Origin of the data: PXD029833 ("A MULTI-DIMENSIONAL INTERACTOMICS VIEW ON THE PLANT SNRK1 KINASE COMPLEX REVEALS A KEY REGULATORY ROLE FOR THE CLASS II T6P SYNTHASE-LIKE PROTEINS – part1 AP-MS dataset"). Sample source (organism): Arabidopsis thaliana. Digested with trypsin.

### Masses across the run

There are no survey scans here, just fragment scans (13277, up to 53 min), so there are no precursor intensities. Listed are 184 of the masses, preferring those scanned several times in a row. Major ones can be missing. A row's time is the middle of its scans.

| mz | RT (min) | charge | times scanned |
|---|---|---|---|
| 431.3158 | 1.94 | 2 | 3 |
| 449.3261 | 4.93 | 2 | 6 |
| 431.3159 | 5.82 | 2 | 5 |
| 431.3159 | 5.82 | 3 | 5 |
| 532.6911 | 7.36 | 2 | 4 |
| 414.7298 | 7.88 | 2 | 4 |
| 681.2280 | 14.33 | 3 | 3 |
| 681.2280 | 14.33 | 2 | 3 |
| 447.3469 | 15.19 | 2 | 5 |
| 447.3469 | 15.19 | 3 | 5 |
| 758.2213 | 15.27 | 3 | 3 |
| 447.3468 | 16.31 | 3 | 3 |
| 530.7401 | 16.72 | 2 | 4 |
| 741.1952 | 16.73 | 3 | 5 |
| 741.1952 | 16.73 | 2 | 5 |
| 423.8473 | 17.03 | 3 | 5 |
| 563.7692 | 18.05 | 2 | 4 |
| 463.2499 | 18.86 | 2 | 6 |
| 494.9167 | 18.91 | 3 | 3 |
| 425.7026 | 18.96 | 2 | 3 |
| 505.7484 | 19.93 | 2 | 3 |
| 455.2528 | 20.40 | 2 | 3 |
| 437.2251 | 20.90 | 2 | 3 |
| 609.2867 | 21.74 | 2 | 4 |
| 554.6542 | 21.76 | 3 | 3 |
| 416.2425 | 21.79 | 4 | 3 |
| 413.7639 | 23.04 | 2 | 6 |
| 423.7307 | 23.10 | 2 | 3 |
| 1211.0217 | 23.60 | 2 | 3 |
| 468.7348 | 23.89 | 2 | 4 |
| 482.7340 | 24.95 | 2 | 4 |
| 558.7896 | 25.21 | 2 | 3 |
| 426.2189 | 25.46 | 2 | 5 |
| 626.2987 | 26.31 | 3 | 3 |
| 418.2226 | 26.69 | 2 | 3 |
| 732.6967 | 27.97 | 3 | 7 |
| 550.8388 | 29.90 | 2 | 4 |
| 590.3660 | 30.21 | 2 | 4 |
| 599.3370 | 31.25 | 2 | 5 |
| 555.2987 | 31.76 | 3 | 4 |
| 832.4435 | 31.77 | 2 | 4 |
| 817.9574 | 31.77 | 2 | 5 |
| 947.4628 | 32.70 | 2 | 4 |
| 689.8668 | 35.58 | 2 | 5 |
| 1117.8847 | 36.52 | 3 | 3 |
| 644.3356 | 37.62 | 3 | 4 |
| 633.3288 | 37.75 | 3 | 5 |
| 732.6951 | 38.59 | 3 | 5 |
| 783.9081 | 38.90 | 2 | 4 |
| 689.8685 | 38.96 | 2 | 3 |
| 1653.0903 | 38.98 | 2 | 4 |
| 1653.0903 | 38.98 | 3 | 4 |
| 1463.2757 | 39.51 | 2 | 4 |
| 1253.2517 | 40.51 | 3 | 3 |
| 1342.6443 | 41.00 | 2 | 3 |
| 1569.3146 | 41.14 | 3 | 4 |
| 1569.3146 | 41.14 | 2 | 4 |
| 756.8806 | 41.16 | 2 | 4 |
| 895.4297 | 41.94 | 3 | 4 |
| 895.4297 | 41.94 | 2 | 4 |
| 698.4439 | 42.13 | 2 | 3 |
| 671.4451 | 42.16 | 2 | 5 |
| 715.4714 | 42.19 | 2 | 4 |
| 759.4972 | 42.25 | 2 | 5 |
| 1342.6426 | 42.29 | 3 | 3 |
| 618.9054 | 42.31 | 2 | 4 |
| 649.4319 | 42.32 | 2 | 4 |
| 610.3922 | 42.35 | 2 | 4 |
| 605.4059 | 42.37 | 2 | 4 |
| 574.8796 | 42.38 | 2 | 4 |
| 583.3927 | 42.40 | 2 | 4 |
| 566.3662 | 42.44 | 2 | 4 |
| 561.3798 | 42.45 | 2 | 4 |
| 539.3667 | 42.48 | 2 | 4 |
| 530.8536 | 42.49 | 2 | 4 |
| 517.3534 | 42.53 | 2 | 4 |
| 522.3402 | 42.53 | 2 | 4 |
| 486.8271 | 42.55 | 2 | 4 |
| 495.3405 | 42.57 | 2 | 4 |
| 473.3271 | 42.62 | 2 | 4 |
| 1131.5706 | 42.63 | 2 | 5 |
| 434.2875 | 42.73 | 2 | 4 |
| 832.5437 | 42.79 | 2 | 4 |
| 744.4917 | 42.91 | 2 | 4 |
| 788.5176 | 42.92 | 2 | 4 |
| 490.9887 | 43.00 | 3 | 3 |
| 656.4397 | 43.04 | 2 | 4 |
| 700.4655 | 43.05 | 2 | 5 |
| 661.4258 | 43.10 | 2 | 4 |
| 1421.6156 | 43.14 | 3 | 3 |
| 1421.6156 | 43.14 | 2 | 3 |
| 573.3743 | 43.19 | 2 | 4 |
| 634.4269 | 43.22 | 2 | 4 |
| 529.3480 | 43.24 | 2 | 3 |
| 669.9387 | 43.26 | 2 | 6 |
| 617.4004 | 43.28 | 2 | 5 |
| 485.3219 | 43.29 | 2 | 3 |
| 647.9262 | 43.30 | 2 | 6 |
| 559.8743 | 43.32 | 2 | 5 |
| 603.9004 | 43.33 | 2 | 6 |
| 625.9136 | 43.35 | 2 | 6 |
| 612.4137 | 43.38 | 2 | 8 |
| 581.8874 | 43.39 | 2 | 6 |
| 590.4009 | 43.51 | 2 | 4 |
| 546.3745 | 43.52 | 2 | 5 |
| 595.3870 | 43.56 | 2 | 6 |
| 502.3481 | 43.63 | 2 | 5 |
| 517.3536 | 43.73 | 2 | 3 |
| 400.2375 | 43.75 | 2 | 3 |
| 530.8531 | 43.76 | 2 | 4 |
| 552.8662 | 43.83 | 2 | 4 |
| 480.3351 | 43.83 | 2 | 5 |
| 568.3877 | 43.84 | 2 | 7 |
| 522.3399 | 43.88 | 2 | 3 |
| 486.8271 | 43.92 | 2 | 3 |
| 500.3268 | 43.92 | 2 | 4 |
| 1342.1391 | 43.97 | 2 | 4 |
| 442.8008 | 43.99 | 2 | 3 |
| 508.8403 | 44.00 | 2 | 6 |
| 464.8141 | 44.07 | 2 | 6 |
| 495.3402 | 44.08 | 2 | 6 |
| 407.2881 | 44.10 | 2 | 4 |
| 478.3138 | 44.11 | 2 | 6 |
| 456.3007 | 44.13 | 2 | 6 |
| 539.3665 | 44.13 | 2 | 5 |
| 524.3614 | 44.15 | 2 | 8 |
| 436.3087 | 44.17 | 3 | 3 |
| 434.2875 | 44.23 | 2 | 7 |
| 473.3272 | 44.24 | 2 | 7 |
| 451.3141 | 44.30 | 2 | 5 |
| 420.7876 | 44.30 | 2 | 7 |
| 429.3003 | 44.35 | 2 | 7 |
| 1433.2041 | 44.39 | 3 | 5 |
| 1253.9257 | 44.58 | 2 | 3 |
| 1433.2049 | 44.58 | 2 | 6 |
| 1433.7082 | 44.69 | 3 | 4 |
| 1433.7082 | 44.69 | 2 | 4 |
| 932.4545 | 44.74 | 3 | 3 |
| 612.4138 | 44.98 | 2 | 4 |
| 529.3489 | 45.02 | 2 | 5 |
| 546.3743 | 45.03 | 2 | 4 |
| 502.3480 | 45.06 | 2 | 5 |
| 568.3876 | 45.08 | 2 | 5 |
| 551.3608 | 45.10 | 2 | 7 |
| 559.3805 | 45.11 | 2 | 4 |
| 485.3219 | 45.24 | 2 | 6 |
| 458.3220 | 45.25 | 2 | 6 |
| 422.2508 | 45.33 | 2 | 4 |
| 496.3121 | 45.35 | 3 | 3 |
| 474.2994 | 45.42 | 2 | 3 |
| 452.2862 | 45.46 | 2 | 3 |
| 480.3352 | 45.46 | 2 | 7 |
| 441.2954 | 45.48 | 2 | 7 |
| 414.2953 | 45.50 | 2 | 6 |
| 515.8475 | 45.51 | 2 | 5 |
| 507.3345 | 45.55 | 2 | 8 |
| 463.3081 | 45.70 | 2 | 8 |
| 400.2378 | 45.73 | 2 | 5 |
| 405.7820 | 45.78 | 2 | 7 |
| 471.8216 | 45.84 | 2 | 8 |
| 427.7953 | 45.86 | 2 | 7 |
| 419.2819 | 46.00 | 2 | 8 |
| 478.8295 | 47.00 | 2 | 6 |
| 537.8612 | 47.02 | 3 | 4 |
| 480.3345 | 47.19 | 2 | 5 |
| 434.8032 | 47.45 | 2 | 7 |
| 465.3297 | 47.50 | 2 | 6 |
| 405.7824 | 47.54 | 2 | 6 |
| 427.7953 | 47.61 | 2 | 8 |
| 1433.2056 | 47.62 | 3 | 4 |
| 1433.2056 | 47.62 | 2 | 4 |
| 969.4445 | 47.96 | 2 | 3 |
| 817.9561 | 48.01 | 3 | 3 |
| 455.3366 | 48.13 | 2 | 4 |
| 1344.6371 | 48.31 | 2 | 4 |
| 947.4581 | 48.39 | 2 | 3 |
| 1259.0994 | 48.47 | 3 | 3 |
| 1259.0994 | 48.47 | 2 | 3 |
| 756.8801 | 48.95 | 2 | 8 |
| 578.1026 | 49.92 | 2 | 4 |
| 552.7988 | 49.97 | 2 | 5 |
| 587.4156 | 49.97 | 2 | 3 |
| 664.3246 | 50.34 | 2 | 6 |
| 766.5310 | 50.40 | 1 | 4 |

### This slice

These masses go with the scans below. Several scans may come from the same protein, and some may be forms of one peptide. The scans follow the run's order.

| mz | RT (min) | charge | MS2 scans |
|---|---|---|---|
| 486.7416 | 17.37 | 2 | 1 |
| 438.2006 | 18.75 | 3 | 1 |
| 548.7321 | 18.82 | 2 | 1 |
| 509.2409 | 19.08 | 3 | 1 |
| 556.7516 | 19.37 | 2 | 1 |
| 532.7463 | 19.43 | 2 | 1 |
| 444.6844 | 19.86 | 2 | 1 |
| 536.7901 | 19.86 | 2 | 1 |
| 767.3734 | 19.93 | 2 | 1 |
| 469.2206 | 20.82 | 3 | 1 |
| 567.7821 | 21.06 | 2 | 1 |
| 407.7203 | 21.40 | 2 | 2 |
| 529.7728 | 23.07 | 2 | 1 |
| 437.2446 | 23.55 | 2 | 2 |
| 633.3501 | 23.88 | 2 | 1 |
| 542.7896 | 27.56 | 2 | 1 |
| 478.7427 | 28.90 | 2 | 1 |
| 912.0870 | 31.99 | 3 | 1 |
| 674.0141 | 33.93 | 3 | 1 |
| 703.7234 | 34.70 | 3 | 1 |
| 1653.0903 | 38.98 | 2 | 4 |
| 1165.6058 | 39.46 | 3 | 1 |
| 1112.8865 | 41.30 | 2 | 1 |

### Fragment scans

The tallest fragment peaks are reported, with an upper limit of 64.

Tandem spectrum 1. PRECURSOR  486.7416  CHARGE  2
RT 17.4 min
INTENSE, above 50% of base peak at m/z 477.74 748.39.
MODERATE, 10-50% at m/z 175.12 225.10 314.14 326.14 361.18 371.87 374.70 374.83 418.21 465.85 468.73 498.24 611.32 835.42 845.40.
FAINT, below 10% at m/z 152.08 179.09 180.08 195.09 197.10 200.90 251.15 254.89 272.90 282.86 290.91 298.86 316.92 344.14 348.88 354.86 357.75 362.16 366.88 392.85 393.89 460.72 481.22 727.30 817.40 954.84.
Explained peaks:
ion	m/z
y1 +R	175.12
y3 +GE	361.18
y4 +H	498.24
y5 +I	611.32
y6 +H	748.39
y6^2+	374.70
y7 +S	835.42
y7^2+	418.21
b2 +HS	225.10
b3 +H	362.16
y4-NH3	481.22
b3-H2O	344.14
a2	197.10
parent-H2O^2+	477.74
internal HG	195.09
internal HI	251.15
Interpretation: HSHIHGER
Probability correct: 0.99
Alternative assignments: nothing close

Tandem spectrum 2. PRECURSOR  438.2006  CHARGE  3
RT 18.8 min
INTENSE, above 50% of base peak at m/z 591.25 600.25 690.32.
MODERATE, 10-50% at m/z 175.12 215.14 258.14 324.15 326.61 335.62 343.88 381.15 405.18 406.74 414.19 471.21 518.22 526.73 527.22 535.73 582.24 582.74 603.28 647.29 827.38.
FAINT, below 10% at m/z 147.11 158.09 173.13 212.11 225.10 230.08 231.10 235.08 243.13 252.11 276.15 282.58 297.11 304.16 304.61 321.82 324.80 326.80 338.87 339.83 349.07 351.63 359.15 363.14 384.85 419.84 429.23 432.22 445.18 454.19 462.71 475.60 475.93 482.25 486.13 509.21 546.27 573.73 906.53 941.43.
Explained peaks:
ion	m/z
y1 +R	175.12
y2 +E	304.16
y3 +Q	432.22
y4 +N	546.27
y5 +G	603.28
y6 +S	690.32
y7 +H	827.38
y7^2+	414.19
y8 +N	941.43
y8^2+	471.21
y9^2+ +E	535.73
y10^2+ +E	600.25
b2 +LE	243.13
y1-NH3	158.09
y7-H2O^2+	405.18
y9-H2O^2+	526.73
y9-NH3^2+	527.22
y10-H2O^2+	591.25
a2	215.14
internal HS	225.10
internal NH	252.11
Interpretation: LEENHSGNQER
Probability correct: 0.99
Alternative assignments: nothing close

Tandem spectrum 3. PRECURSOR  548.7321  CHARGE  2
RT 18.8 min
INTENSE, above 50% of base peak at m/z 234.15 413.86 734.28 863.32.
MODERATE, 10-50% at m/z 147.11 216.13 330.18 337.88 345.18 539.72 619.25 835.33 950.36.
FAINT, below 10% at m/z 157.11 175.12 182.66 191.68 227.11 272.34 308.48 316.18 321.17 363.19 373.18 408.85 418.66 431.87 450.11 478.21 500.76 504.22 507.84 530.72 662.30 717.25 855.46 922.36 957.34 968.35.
Explained peaks:
ion	m/z
y1 +K	147.11
y2 +S	234.15
y3 +E	363.19
y4 +D	478.21
b3 +RSE	373.18
b4 +M	504.22
b5 +D	619.25
b6 +D	734.28
b7 +E	863.32
b8 +S	950.36
y2-H2O	216.13
y3-H2O	345.18
y7-H2O	835.33
y7-NH3^2+	418.66
b2-NH3	227.11
b6-NH3	717.25
a8	922.36
parent-H2O^2+	539.72
Interpretation: RSEMDDESK
Probability correct: 0.99
Alternative assignments: nothing close

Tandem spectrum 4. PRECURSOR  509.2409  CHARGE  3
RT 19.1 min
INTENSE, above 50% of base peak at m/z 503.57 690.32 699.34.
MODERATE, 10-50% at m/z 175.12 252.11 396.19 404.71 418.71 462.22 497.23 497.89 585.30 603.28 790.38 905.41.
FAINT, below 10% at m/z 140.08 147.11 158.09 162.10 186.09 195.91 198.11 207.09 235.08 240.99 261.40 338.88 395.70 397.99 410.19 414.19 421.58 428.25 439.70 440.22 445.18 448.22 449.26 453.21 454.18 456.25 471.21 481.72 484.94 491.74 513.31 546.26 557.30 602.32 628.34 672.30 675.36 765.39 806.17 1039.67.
Relative to scan 2, this peptide measures about 213.12 Da heavier. The peaks in common include scan 2's y1, y4, y5, y6, y7^2+ and y8^2+. Shifted by that mass: scan 2's b2 to 456.25 (b4 here).
Explained peaks:
ion	m/z
y1 +R	175.12
y4 +NQE	546.26
y5 +G	603.28
y6 +S	690.32
y7^2+ +H	414.19
y8^2+ +N	471.21
b4	456.25
b5 +E	585.30
b6 +N	699.34
b7^2+ +H	418.71
b8^2+ +S	462.22
y1-NH3	158.09
y6-H2O	672.30
b7-NH3^2+	410.19
b8-H2O	905.41
b8-H2O^2+	453.21
b9-H2O^2+	481.72
parent-NH3^3+	503.57
internal NH	252.11
Interpretation: GRLEENHSGNQER
Probability correct: 0.99
Alternative assignments: nothing close

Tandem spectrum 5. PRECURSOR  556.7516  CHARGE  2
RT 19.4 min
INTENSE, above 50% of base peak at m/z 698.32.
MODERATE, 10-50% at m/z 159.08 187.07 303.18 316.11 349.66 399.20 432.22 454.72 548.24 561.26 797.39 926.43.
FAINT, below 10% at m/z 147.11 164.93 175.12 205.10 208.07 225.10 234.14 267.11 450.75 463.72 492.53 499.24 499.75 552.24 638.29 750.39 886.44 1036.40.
Explained peaks:
ion	m/z
y1 +R	175.12
y2 +Q	303.18
y3 +E	432.22
y4 +E	561.26
y5 +H	698.32
y5^2+	349.66
y6 +V	797.39
y6^2+	399.20
y7 +E	926.43
y7^2+	463.72
y8^2+ +A	499.24
b2 +DA	187.07
b3 +E	316.11
b5 +VH	552.24
y7-H2O^2+	454.72
a2	159.08
parent-NH3^2+	548.24
internal HE	267.11
Interpretation: DAEVHEEQR
Probability correct: 0.99
Alternative assignments: nothing close

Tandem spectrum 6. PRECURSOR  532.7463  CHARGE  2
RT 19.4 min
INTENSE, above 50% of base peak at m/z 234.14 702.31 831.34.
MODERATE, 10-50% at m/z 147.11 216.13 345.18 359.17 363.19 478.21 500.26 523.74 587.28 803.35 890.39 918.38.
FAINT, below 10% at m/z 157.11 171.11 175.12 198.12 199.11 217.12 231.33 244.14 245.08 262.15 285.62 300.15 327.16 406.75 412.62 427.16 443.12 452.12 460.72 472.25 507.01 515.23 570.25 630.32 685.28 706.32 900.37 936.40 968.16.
Explained peaks:
ion	m/z
y1 +K	147.11
y2 +S	234.14
y3 +E	363.19
y4 +D	478.21
y6 +LD	706.32
b2 +RS	244.14
b3 +D	359.17
b4 +L	472.25
b5 +D	587.28
b6 +D	702.31
b7 +E	831.34
b8 +S	918.38
y2-H2O	216.13
y2-NH3	217.12
y3-H2O	345.18
b5-NH3	570.25
b6-NH3	685.28
b8-H2O	900.37
a7	803.35
a8	890.39
parent-H2O^2+	523.74
internal DE	245.08
Interpretation: RSDLDDESK
Probability correct: 0.99
Alternative assignments: nothing close

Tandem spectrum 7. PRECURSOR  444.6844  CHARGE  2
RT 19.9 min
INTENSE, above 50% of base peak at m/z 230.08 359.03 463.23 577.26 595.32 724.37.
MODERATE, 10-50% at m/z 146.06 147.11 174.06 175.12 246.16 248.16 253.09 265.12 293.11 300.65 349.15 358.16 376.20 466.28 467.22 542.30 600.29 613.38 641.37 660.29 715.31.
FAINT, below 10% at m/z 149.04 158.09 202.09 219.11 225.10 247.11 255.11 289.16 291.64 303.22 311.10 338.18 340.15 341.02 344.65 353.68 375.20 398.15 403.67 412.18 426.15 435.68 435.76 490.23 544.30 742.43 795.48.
Explained peaks:
ion	m/z
y1 +R	175.12
y2 +N	289.16
y3 +S	376.20
y4 +S	463.23
y5 +H	600.29
y5^2+	300.65
y6 +D	715.31
y6^2+	358.16
b1 +(+42.01)-M	174.06
b3 +DH	426.15
y1-NH3	158.09
y5-H2O^2+	291.64
y6-H2O^2+	349.15
a1	146.06
a3	398.15
parent-H2O^2+	435.68
Interpretation: (+42.01)-MDHSSNR
Probability correct: 0.99
Alternative assignments: nothing close

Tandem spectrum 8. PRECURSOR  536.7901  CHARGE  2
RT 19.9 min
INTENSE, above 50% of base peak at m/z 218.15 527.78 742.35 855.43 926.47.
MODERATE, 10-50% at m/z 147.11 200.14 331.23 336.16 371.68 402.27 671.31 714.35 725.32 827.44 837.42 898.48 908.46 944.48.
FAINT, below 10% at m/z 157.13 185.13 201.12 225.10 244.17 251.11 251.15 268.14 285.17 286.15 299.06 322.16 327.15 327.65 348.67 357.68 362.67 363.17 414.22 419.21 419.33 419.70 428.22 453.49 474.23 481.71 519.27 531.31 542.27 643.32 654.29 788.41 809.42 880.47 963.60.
Explained peaks:
ion	m/z
y1 +K	147.11
y2 +A	218.15
y3 +L	331.23
y4 +A	402.27
y5 +E	531.31
y7 +EQ	788.41
b2 +QR	285.17
b4 +EQ	542.27
b5 +E	671.31
b5^2+	336.16
b6 +A	742.35
b6^2+	371.68
b7 +L	855.43
b7^2+	428.22
b8 +A	926.47
y2-H2O	200.14
b2-NH3	268.14
b5-H2O^2+	327.15
b5-NH3^2+	327.65
b6-NH3	725.32
b6-H2O^2+	362.67
b6-NH3^2+	363.17
b7-H2O	837.42
b7-H2O^2+	419.21
b7-NH3^2+	419.70
b8-H2O	908.46
a5	643.32
a6	714.35
a7	827.44
a8	898.48
parent-H2O^2+	527.78
Interpretation: QREQEALAK
Probability correct: 0.99
Alternative assignments: nothing close

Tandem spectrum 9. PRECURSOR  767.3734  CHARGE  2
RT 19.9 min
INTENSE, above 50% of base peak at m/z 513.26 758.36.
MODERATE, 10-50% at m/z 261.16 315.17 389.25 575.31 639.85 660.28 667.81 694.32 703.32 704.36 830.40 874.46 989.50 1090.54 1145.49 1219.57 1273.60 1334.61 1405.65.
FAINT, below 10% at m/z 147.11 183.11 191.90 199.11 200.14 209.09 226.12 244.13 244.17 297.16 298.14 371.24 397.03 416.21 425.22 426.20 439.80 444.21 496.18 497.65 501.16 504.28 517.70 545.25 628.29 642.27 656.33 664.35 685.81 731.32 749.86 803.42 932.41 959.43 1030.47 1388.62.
Explained peaks:
ion	m/z
y1 +K	147.11
y2 +N	261.16
y3 +K	389.25
y4 +D	504.28
y5 +A	575.31
y6 +E	704.36
y7 +V	803.42
y8 +A	874.46
y9 +D	989.50
y10 +T	1090.54
y11 +E	1219.57
y12 +D	1334.61
y12^2+	667.81
y13 +A	1405.65
y13^2+	703.32
b2 +KA	200.14
b3 +D	315.17
b4 +E	444.21
b5 +T	545.25
b6 +D	660.28
b7 +A	731.32
b8 +V	830.40
b9 +E	959.43
b10 +A	1030.47
b11 +D	1145.49
b12 +K	1273.60
b13^2+ +N	694.32
y2-NH3	244.13
y13-NH3	1388.62
b2-NH3	183.11
b3-H2O	297.16
b3-NH3	298.14
b4-H2O	426.20
b6-H2O	642.27
b12-H2O^2+	628.29
b13-NH3^2+	685.81
parent-H2O^2+	758.36
Interpretation: KADETDAVEADKNK
Probability correct: 0.99
Alternative assignments: nothing close

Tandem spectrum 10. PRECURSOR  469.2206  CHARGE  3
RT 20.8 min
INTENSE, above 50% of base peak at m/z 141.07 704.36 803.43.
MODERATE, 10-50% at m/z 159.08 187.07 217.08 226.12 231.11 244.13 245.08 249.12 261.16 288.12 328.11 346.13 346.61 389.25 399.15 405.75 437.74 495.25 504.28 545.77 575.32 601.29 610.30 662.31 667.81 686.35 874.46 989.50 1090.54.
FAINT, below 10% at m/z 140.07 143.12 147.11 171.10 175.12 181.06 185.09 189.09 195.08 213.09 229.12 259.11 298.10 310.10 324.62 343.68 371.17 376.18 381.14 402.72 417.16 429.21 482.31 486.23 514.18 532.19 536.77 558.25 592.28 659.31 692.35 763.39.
Compared with scan 9, this peptide measures about 128.09 Da lighter. Recurring here: that scan's y4, y5, y6, y7, y8, y9, y10 and y12^2+. Moved by the same mass: scan 9's b3 to 187.07 (b2 here), b5 to 417.16 (b4 here), b6 to 532.19 (b5 here).
Explained peaks:
ion	m/z
y1 +K	147.11
y2 +N	261.16
y3 +K	389.25
y4 +D	504.28
y5 +A	575.32
y6 +E	704.36
y7 +V	803.43
y8 +A	874.46
y8^2+	437.74
y9 +D	989.50
y9^2+	495.25
y10 +T	1090.54
y10^2+	545.77
y11^2+ +E	610.30
y12^2+ +D	667.81
b2 +AD	187.07
b4 +ET	417.16
b5 +D	532.19
y2-NH3	244.13
y6-H2O	686.35
y6-H2O^2+	343.68
y10-H2O^2+	536.77
y11-H2O^2+	601.29
b3-H2O	298.10
b4-H2O	399.15
b5-H2O	514.18
a2	159.08
a3	288.12
internal TD-CO	189.09
internal TD	217.08
internal VE	229.12
internal DE	245.08
internal DET-H2O	328.11
internal DET	346.13
internal ADKN	429.21
Interpretation: ADETDAVEADKNK
Probability correct: 0.99
Alternative assignments: nothing close

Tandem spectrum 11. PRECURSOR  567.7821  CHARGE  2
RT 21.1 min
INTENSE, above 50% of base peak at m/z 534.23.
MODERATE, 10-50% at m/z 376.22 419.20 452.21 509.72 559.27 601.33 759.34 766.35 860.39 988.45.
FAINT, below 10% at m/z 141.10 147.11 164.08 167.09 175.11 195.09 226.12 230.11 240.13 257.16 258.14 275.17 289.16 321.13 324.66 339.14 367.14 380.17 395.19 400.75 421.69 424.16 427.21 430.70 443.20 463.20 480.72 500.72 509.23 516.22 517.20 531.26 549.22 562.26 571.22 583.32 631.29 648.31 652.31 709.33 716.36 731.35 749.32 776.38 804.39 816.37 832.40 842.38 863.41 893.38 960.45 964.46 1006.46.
Explained peaks:
ion	m/z
y1 +K	147.11
y2 +Q	275.17
y3 +T	376.22
y5 +PQ	601.33
y6 +D	716.36
b3 +RFD	419.20
b4 +D	534.23
b5 +P	631.29
b6 +Q	759.34
b6^2+	380.17
b7 +T	860.39
b7^2+	430.70
b8 +Q	988.45
y2-H2O	257.16
y2-NH3	258.14
y5-H2O	583.32
y8-H2O	960.45
b4-H2O	516.22
b4-NH3	517.20
b7-H2O	842.38
b7-H2O^2+	421.69
a6	731.35
a7	832.40
parent-NH3^2+	559.27
internal PQ	226.12
internal QT	230.11
Interpretation: RFDDPQTQK
Probability correct: 0.99
Alternative assignments: nothing close

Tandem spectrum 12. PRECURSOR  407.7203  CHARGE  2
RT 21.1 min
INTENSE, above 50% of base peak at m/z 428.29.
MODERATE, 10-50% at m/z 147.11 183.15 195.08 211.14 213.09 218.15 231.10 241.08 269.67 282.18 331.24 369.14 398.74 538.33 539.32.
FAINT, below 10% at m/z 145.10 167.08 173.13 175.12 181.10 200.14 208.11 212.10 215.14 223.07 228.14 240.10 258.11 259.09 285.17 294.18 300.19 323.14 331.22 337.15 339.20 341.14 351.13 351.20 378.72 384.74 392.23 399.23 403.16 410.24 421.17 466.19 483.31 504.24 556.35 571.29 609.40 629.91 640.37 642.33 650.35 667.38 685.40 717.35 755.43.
Explained peaks:
ion	m/z
y1 +K	147.11
y2 +A	218.15
y3 +L	331.24
y4 +P	428.29
y5 +Q	556.35
b2 +EE	259.09
y2-H2O	200.14
y5-NH3	539.32
y6-H2O	667.38
b2-H2O	241.08
b3-H2O	369.14
b4-H2O	466.19
a2	231.10
internal PL-CO	183.15
internal PL	211.14
internal EQ-H2O	240.10
internal EQ	258.11
internal PLA	282.18
internal QPL	339.20
Interpretation: EEQPLAK
Probability correct: 0.99
Alternative assignments: nothing close

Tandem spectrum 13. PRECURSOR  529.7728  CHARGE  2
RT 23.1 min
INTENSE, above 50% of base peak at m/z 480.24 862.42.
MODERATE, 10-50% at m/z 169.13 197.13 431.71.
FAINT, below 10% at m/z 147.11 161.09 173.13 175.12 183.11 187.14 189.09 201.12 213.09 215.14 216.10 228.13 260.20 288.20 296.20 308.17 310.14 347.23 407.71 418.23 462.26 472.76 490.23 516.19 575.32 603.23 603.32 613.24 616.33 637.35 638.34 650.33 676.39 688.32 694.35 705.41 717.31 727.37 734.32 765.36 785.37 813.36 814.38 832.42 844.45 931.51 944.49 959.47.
Explained peaks:
ion	m/z
y1 +K	147.11
y2 +L	260.20
y3 +S	347.23
y4 +D	462.26
y6 +ST	650.33
y7 +D	765.36
y8 +P	862.42
y8^2+	431.71
y9 +P	959.47
y9^2+	480.24
b2 +VP	197.13
a2	169.13
internal ST-CO	161.09
internal SL-CO	173.13
internal SL-H2O	183.11
internal ST	189.09
internal SL	201.12
internal PD	213.09
internal PPD	310.14
internal PDSTD	516.19
internal PDSTDS	603.23
internal PPDSTD	613.24
Interpretation: VPPDSTDSLK
Probability correct: 0.99
Alternative assignments: nothing close

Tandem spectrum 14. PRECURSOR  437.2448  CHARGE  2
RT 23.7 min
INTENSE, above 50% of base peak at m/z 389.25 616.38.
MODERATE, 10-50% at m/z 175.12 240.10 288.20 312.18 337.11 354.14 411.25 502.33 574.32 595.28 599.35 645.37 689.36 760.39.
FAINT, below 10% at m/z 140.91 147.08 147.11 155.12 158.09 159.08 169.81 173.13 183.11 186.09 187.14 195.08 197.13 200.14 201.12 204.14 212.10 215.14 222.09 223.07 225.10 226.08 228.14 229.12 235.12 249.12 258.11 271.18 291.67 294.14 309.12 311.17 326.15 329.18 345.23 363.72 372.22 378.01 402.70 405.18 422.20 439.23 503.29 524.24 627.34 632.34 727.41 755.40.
Explained peaks:
ion	m/z
y1 +R	175.12
y2 +I	288.20
y3 +T	389.25
y4 +I	502.33
y5 +N	616.38
b2 +EQ	258.11
y1-NH3	158.09
y2-NH3	271.18
y3-NH3	372.22
y5-NH3	599.35
y6-NH3	727.41
y6-H2O^2+	363.72
b2-H2O	240.10
b3-H2O	354.14
internal IT-CO	187.14
internal IT-H2O	197.13
internal NI-CO	200.14
internal IT	215.14
internal NI	228.14
Interpretation: EQNITIR
Probability correct: 0.98
Alternative assignments: nothing close

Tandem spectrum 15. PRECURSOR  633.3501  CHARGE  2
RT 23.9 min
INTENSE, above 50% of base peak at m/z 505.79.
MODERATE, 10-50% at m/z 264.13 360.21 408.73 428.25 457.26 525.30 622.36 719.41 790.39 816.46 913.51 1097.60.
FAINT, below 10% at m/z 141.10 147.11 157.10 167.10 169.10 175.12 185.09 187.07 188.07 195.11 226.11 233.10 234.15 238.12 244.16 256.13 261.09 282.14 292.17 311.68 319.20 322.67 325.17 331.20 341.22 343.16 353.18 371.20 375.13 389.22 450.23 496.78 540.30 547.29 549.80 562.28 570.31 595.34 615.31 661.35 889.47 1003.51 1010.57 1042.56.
Explained peaks:
ion	m/z
y1 +K	147.11
y2 +S	234.15
y3 +P	331.20
y4 +P	428.25
y5 +P	525.30
y6 +P	622.36
y6^2+	311.68
y7 +P	719.41
y7^2+	360.21
y8 +P	816.46
y8^2+	408.73
y9 +P	913.51
y9^2+	457.26
y10 +P	1010.57
y10^2+	505.79
y11 +S	1097.60
b2 +AP	169.10
b3 +S	256.13
b4 +P	353.18
b5 +P	450.23
b6 +P	547.29
y10-H2O^2+	496.78
y11-H2O^2+	540.30
b3-H2O	238.12
a2	141.10
internal PS-CO	157.10
internal PS	185.09
internal PP	195.11
internal PSP-H2O	264.13
internal PSP	282.14
internal PPP	292.17
internal PPPP	389.22
Interpretation: APSPPPPPPPPSK
Probability correct: 0.99
Alternative assignments: nothing close

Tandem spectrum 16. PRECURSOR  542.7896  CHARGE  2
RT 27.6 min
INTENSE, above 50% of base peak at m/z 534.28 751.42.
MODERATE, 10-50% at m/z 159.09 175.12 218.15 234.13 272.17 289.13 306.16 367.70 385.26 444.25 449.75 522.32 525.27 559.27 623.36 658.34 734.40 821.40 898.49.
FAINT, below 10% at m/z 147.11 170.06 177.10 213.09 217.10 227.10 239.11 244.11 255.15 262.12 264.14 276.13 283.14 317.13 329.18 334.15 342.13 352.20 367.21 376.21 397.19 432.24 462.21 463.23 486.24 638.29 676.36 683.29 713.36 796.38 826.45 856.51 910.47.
Explained peaks:
ion	m/z
y1 +R	175.12
y2 +P	272.17
y3 +L	385.26
y4 +H	522.32
y5 +T	623.36
y6 +Q	751.42
y6^2+	376.21
y7 +F	898.49
y7^2+	449.75
b2 +WF	334.15
b3 +Q	462.21
y2-NH3	255.15
y6-H2O^2+	367.21
y6-NH3^2+	367.70
b5-NH3	683.29
b6-NH3	796.38
a2	306.16
parent-NH3^2+	534.28
internal TH	239.11
internal FQ	276.13
internal THL	352.20
imm(W)	159.09
Interpretation: WFQTHLPR
Probability correct: 0.99
Alternative assignments: nothing close

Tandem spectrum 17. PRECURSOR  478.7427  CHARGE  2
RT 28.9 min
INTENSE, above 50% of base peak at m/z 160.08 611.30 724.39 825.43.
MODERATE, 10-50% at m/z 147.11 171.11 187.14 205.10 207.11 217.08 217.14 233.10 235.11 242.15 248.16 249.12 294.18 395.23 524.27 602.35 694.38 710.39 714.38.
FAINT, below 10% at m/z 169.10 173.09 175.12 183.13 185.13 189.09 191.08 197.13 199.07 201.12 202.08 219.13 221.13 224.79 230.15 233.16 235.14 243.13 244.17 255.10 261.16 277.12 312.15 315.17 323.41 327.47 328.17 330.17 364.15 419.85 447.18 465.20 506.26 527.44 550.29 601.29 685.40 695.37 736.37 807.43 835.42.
Explained peaks:
ion	m/z
y1 +K	147.11
y2 +T	248.16
y3 +F	395.23
y4 +E	524.27
y5 +S	611.30
y6 +L	724.39
y7 +T	825.43
b2 +MT	233.10
y2-H2O	230.15
y4-H2O	506.26
y7-H2O	807.43
b3-H2O	328.17
a2	205.10
internal SE-CO	189.09
internal SE-H2O	199.07
internal LS	201.12
internal SE	217.08
internal FT-CO	221.13
internal FT	249.12
internal EF	277.12
internal LSE-H2O	312.15
internal LSE	330.17
internal SEF	364.15
internal SEFT	465.20
Interpretation: MTLSEFTK
Probability correct: 0.99
Alternative assignments: nothing close

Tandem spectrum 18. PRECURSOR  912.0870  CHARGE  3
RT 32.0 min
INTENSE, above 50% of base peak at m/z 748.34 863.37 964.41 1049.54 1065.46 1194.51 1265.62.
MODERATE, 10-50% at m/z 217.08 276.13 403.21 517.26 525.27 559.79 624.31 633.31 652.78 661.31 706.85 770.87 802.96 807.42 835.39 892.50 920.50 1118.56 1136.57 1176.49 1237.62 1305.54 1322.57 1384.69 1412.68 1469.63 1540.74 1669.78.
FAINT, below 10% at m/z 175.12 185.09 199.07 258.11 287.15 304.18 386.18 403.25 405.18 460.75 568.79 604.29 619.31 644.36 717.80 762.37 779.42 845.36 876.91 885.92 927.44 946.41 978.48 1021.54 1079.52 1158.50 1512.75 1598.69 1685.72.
Explained peaks:
ion	m/z
y1 +R	175.12
y4 +NPM	517.26
y5 +S	604.29
y6 +G	661.31
y7 +S	748.34
y8 +D	863.37
y9 +T	964.41
y10 +T	1065.46
y11 +E	1194.51
y12 +Q	1322.57
y13 +F	1469.63
b2 +FR	304.18
b7	807.42
b8 +L	920.50
b8^2+	460.75
b9 +E	1049.54
b9^2+	525.27
b10 +S	1136.57
b10^2+	568.79
b11 +E	1265.62
b11^2+	633.31
b12 +F	1412.68
b12^2+	706.85
b13 +Q	1540.74
b13^2+	770.87
b14 +E	1669.78
b14^2+	835.39
b15^2+ +T	885.92
y3-NH3	386.18
y8-H2O	845.36
y9-H2O	946.41
y11-H2O	1176.49
y12-NH3	1305.54
y12-H2O^2+	652.78
b2-NH3	287.15
b10-H2O	1118.56
b10-H2O^2+	559.79
b11-H2O^2+	624.31
b13-NH3^2+	762.37
b15-H2O^2+	876.91
b16-H2O^2+	927.44
a7	779.42
a8	892.50
a11	1237.62
a12	1384.69
a13	1512.75
internal PS	185.09
internal ES-H2O	199.07
internal ES	217.08
internal QE	258.11
internal FQ	276.13
internal EFQ	405.18
Interpretation: FRVPSGYLESEFQETTDSGSNPMR
Probability correct: 0.99
Alternative assignments: nothing close

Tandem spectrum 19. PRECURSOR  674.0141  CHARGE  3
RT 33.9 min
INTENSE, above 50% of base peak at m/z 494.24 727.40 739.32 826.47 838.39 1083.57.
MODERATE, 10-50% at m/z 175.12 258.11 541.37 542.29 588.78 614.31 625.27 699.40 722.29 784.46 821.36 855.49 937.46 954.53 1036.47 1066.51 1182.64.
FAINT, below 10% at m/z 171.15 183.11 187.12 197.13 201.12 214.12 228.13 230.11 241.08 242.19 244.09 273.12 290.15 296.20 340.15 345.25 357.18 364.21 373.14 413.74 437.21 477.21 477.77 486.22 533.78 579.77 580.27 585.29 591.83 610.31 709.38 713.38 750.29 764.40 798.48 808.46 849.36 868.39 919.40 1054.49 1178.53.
Explained peaks:
ion	m/z
y1 +R	175.12
y2 +D	290.15
y3 +F	437.21
y4 +G	494.24
y5 +M	625.27
y6 +N	739.32
y7 +V	838.39
y8 +V	937.46
y9 +E	1066.51
b2 +KI	242.19
b5 +NEE	614.31
b6 +I	727.40
b6^2+	364.21
b7 +V	826.47
b7^2+	413.74
b8 +Q	954.53
b8^2+	477.77
b9 +E	1083.57
b9^2+	542.29
b10 +V	1182.64
b10^2+	591.83
y2-NH3	273.12
y4-NH3	477.21
y6-NH3	722.29
y7-NH3	821.36
y10-H2O^2+	588.78
b6-H2O	709.38
b7-H2O	808.46
b9-NH3^2+	533.78
a6	699.40
a7	798.48
internal VN	214.12
internal IN	228.13
internal QE-CO	230.11
internal NE	244.09
internal QE	258.11
internal INE	357.18
internal NEE	373.14
internal INEE	486.22
Interpretation: KINEEIVQEVVNMGFDR
Probability correct: 0.99
Alternative assignments: nothing close
Likely co-fragmented peptide: EMLDHLESVLANEPVVVK/3 at m/z 674.69, with y3 345.25, y5 541.37, y7 784.46, y8 855.49, b7 868.39, b9 1054.49

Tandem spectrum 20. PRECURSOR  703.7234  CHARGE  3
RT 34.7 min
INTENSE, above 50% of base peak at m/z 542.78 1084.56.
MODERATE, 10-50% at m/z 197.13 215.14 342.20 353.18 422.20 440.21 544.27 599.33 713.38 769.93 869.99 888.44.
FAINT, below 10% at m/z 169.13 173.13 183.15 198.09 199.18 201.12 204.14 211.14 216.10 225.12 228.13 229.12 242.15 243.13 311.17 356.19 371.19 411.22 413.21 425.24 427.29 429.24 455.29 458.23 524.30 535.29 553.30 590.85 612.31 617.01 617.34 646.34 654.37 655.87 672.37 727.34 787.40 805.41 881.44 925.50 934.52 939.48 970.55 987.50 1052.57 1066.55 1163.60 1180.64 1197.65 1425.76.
Explained peaks:
ion	m/z
y2 +GK	204.14
y5 +PNE	544.27
y6 +K	672.37
y7 +D	787.40
y8 +T	888.44
y9 +V	987.50
y10 +P	1084.56
y10^2+	542.78
y11 +L	1197.65
y11^2+	599.33
y12^2+ +L	655.87
y13 +D	1425.76
y13^2+	713.38
y14^2+ +L	769.93
y16^2+ +SI	869.99
b2 +EL	243.13
b3 +Q	371.19
b4 +S	458.23
y6-H2O	654.37
y10-H2O	1066.55
y17-NH3^2+	925.50
b2-H2O	225.12
b3-H2O	353.18
b4-H2O	440.21
b5-H2O	553.30
a2	215.14
internal PV-CO	169.13
internal SI-CO	173.13
internal LP-CO	183.15
internal PV	197.13
internal QS-H2O	198.09
internal SI	201.12
internal LP	211.14
internal QS	216.10
internal LD	229.12
internal LQ	242.15
internal ILD	342.20
internal PVTD	413.21
internal SILD	429.24
internal ILDL	455.29
Interpretation: ELQSILDLLPVTDKPNEGK
Probability correct: 0.99
Alternative assignments: nothing close
Likely co-fragmented peptide: VQQLLVDFFNGK/2 at m/z 704.39, with b2 228.13, b3 356.19, y5 612.31, y6 727.34, y9 1052.57, y10 1180.64

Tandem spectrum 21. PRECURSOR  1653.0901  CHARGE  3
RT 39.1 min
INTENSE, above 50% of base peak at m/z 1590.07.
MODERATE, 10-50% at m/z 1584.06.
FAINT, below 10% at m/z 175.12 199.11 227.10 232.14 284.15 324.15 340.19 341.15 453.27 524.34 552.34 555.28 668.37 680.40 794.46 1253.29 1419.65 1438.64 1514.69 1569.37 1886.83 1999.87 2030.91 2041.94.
Explained peaks: no ion series assigned
Interpretation: no reliable match

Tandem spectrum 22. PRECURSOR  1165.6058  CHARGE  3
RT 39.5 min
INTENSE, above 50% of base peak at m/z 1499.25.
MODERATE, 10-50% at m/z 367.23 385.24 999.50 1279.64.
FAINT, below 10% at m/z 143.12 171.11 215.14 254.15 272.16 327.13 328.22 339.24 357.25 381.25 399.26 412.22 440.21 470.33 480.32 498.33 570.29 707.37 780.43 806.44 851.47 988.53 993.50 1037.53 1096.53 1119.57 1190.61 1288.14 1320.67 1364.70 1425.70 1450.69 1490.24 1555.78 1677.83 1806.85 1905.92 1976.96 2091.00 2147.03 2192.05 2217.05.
Explained peaks:
ion	m/z
y4	570.29
y6 +PI	780.43
y7 +A	851.47
y8 +H	988.53
y9 +M	1119.57
y10 +A	1190.61
y12 +ME	1450.69
y14 +QV	1677.83
y15 +E	1806.85
y16 +V	1905.92
y17 +A	1976.96
y18 +N	2091.00
y19 +T	2192.05
y19^2+	1096.53
y23^2+	1279.64
y25^2+ +GI	1364.70
y28^2+ +PGD	1499.25
y29^2+ +I	1555.78
b2 +AV	171.11
b3 +T	272.16
b4 +L	385.24
b5 +I	498.33
y28-H2O^2+	1490.24
b3-H2O	254.15
b4-H2O	367.23
b5-H2O	480.32
b9-H2O	806.44
a2	143.12
a4	357.25
a5	470.33
internal TL	215.14
internal PGDG	327.13
internal TLI	328.22
internal LIPG	381.25
internal PGDGI	440.21
Interpretation: AVTLIPGDGIGPLVTNAVEQVMEAMHAPIFFEK
Probability correct: 0.99
Alternative assignments: nothing close

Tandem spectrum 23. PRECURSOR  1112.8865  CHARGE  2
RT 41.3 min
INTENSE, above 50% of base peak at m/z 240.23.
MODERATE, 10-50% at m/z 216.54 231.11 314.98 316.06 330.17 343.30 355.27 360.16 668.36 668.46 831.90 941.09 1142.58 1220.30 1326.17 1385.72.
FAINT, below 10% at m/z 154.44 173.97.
Explained peaks: no ion series assigned
Interpretation: none found

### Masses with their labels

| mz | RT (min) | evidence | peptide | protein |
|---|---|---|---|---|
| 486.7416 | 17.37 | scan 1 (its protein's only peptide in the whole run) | HSHIHGER | YY1 (rests on one peptide) |
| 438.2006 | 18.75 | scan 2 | LEENHSGNQER | At2g02160 |
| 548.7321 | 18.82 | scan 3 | RSEMDDESK | CBF1-interacting co-repressor CIR N-terminal domain-containing protein (A0A654F1U4) |
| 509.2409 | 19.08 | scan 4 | GRLEENHSGNQER | At2g02160 |
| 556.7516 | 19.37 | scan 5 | DAEVHEEQR | CBF1-interacting co-repressor CIR N-terminal domain-containing protein (A0A654F1U4) |
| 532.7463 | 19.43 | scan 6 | RSDLDDESK | CBF1-interacting co-repressor CIR N-terminal domain-containing protein (A0A654F1U4) |
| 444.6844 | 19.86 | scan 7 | (+42.01)-MDHSSNR | KIN11 |
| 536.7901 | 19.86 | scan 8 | QREQEALAK | CBF1-interacting co-repressor CIR N-terminal domain-containing protein (A0A654F1U4) |
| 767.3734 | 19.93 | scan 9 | KADETDAVEADKNK | CBF1-interacting co-repressor CIR N-terminal domain-containing protein (A0A654F1U4) |
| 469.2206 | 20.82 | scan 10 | ADETDAVEADKNK | CBF1-interacting co-repressor CIR N-terminal domain-containing protein (A0A654F1U4) |
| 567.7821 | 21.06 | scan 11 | RFDDPQTQK | HSP70-9 |
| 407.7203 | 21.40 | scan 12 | EEQPLAK | CBF1-interacting co-repressor CIR N-terminal domain-containing protein (A0A654F1U4) |
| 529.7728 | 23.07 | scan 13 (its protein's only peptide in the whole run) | VPPDSTDSLK | GRXS15 (rests on one peptide) |
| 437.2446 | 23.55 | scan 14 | EQNITIR | HSP70-9 |
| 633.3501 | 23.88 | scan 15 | APSPPPPPPPPSK | a variant or close relative of At5g55070 |
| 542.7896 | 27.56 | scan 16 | WFQTHLPR | KIN11 |
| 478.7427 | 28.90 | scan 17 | MTLSEFTK | EIF4B2 |
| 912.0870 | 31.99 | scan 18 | FRVPSGYLESEFQETTDSGSNPMR | KIN11 |
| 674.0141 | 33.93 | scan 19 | KINEEIVQEVVNMGFDR | KIN11 |
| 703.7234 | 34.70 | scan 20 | ELQSILDLLPVTDKPNEGK | RH13 |
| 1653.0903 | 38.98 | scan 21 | no label | - |
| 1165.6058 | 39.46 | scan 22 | AVTLIPGDGIGPLVTNAVEQVMEAMHAPIFFEK | IDH1 |
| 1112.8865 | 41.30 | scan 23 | no label | - |

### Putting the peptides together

- Scans 2 and 4: 2 peptides of Zinc finger CCCH domain-containing protein 17 (At2g02160, Q9ZUM0). These scans cover residues 458-470 of its 669 residues.
- Scans 3, 5, 6, 8, 9, 10 and 12: 7 peptides of CBF1-interacting co-repressor CIR N-terminal domain-containing protein (AN1_LOCUS10939, A0A654F1U4). These scans cover residues 93-99, 143-151, 275-283, 296-304, 416-424 and 430-443 of its 493 residues.
- Scans 7, 16, 18 and 19: 4 peptides of SNF1-related protein kinase catalytic subunit alpha KIN11 (KIN11, P92958). These scans cover residues 1-7, 271-278, 293-309 and 336-359 of its 512 residues.
- Scans 11 and 14: 2 peptides of Heat shock 70 kDa protein 9, mitochondrial (HSP70-9, Q8GUM2). These scans cover residues 126-134 and 540-546 of its 682 residues.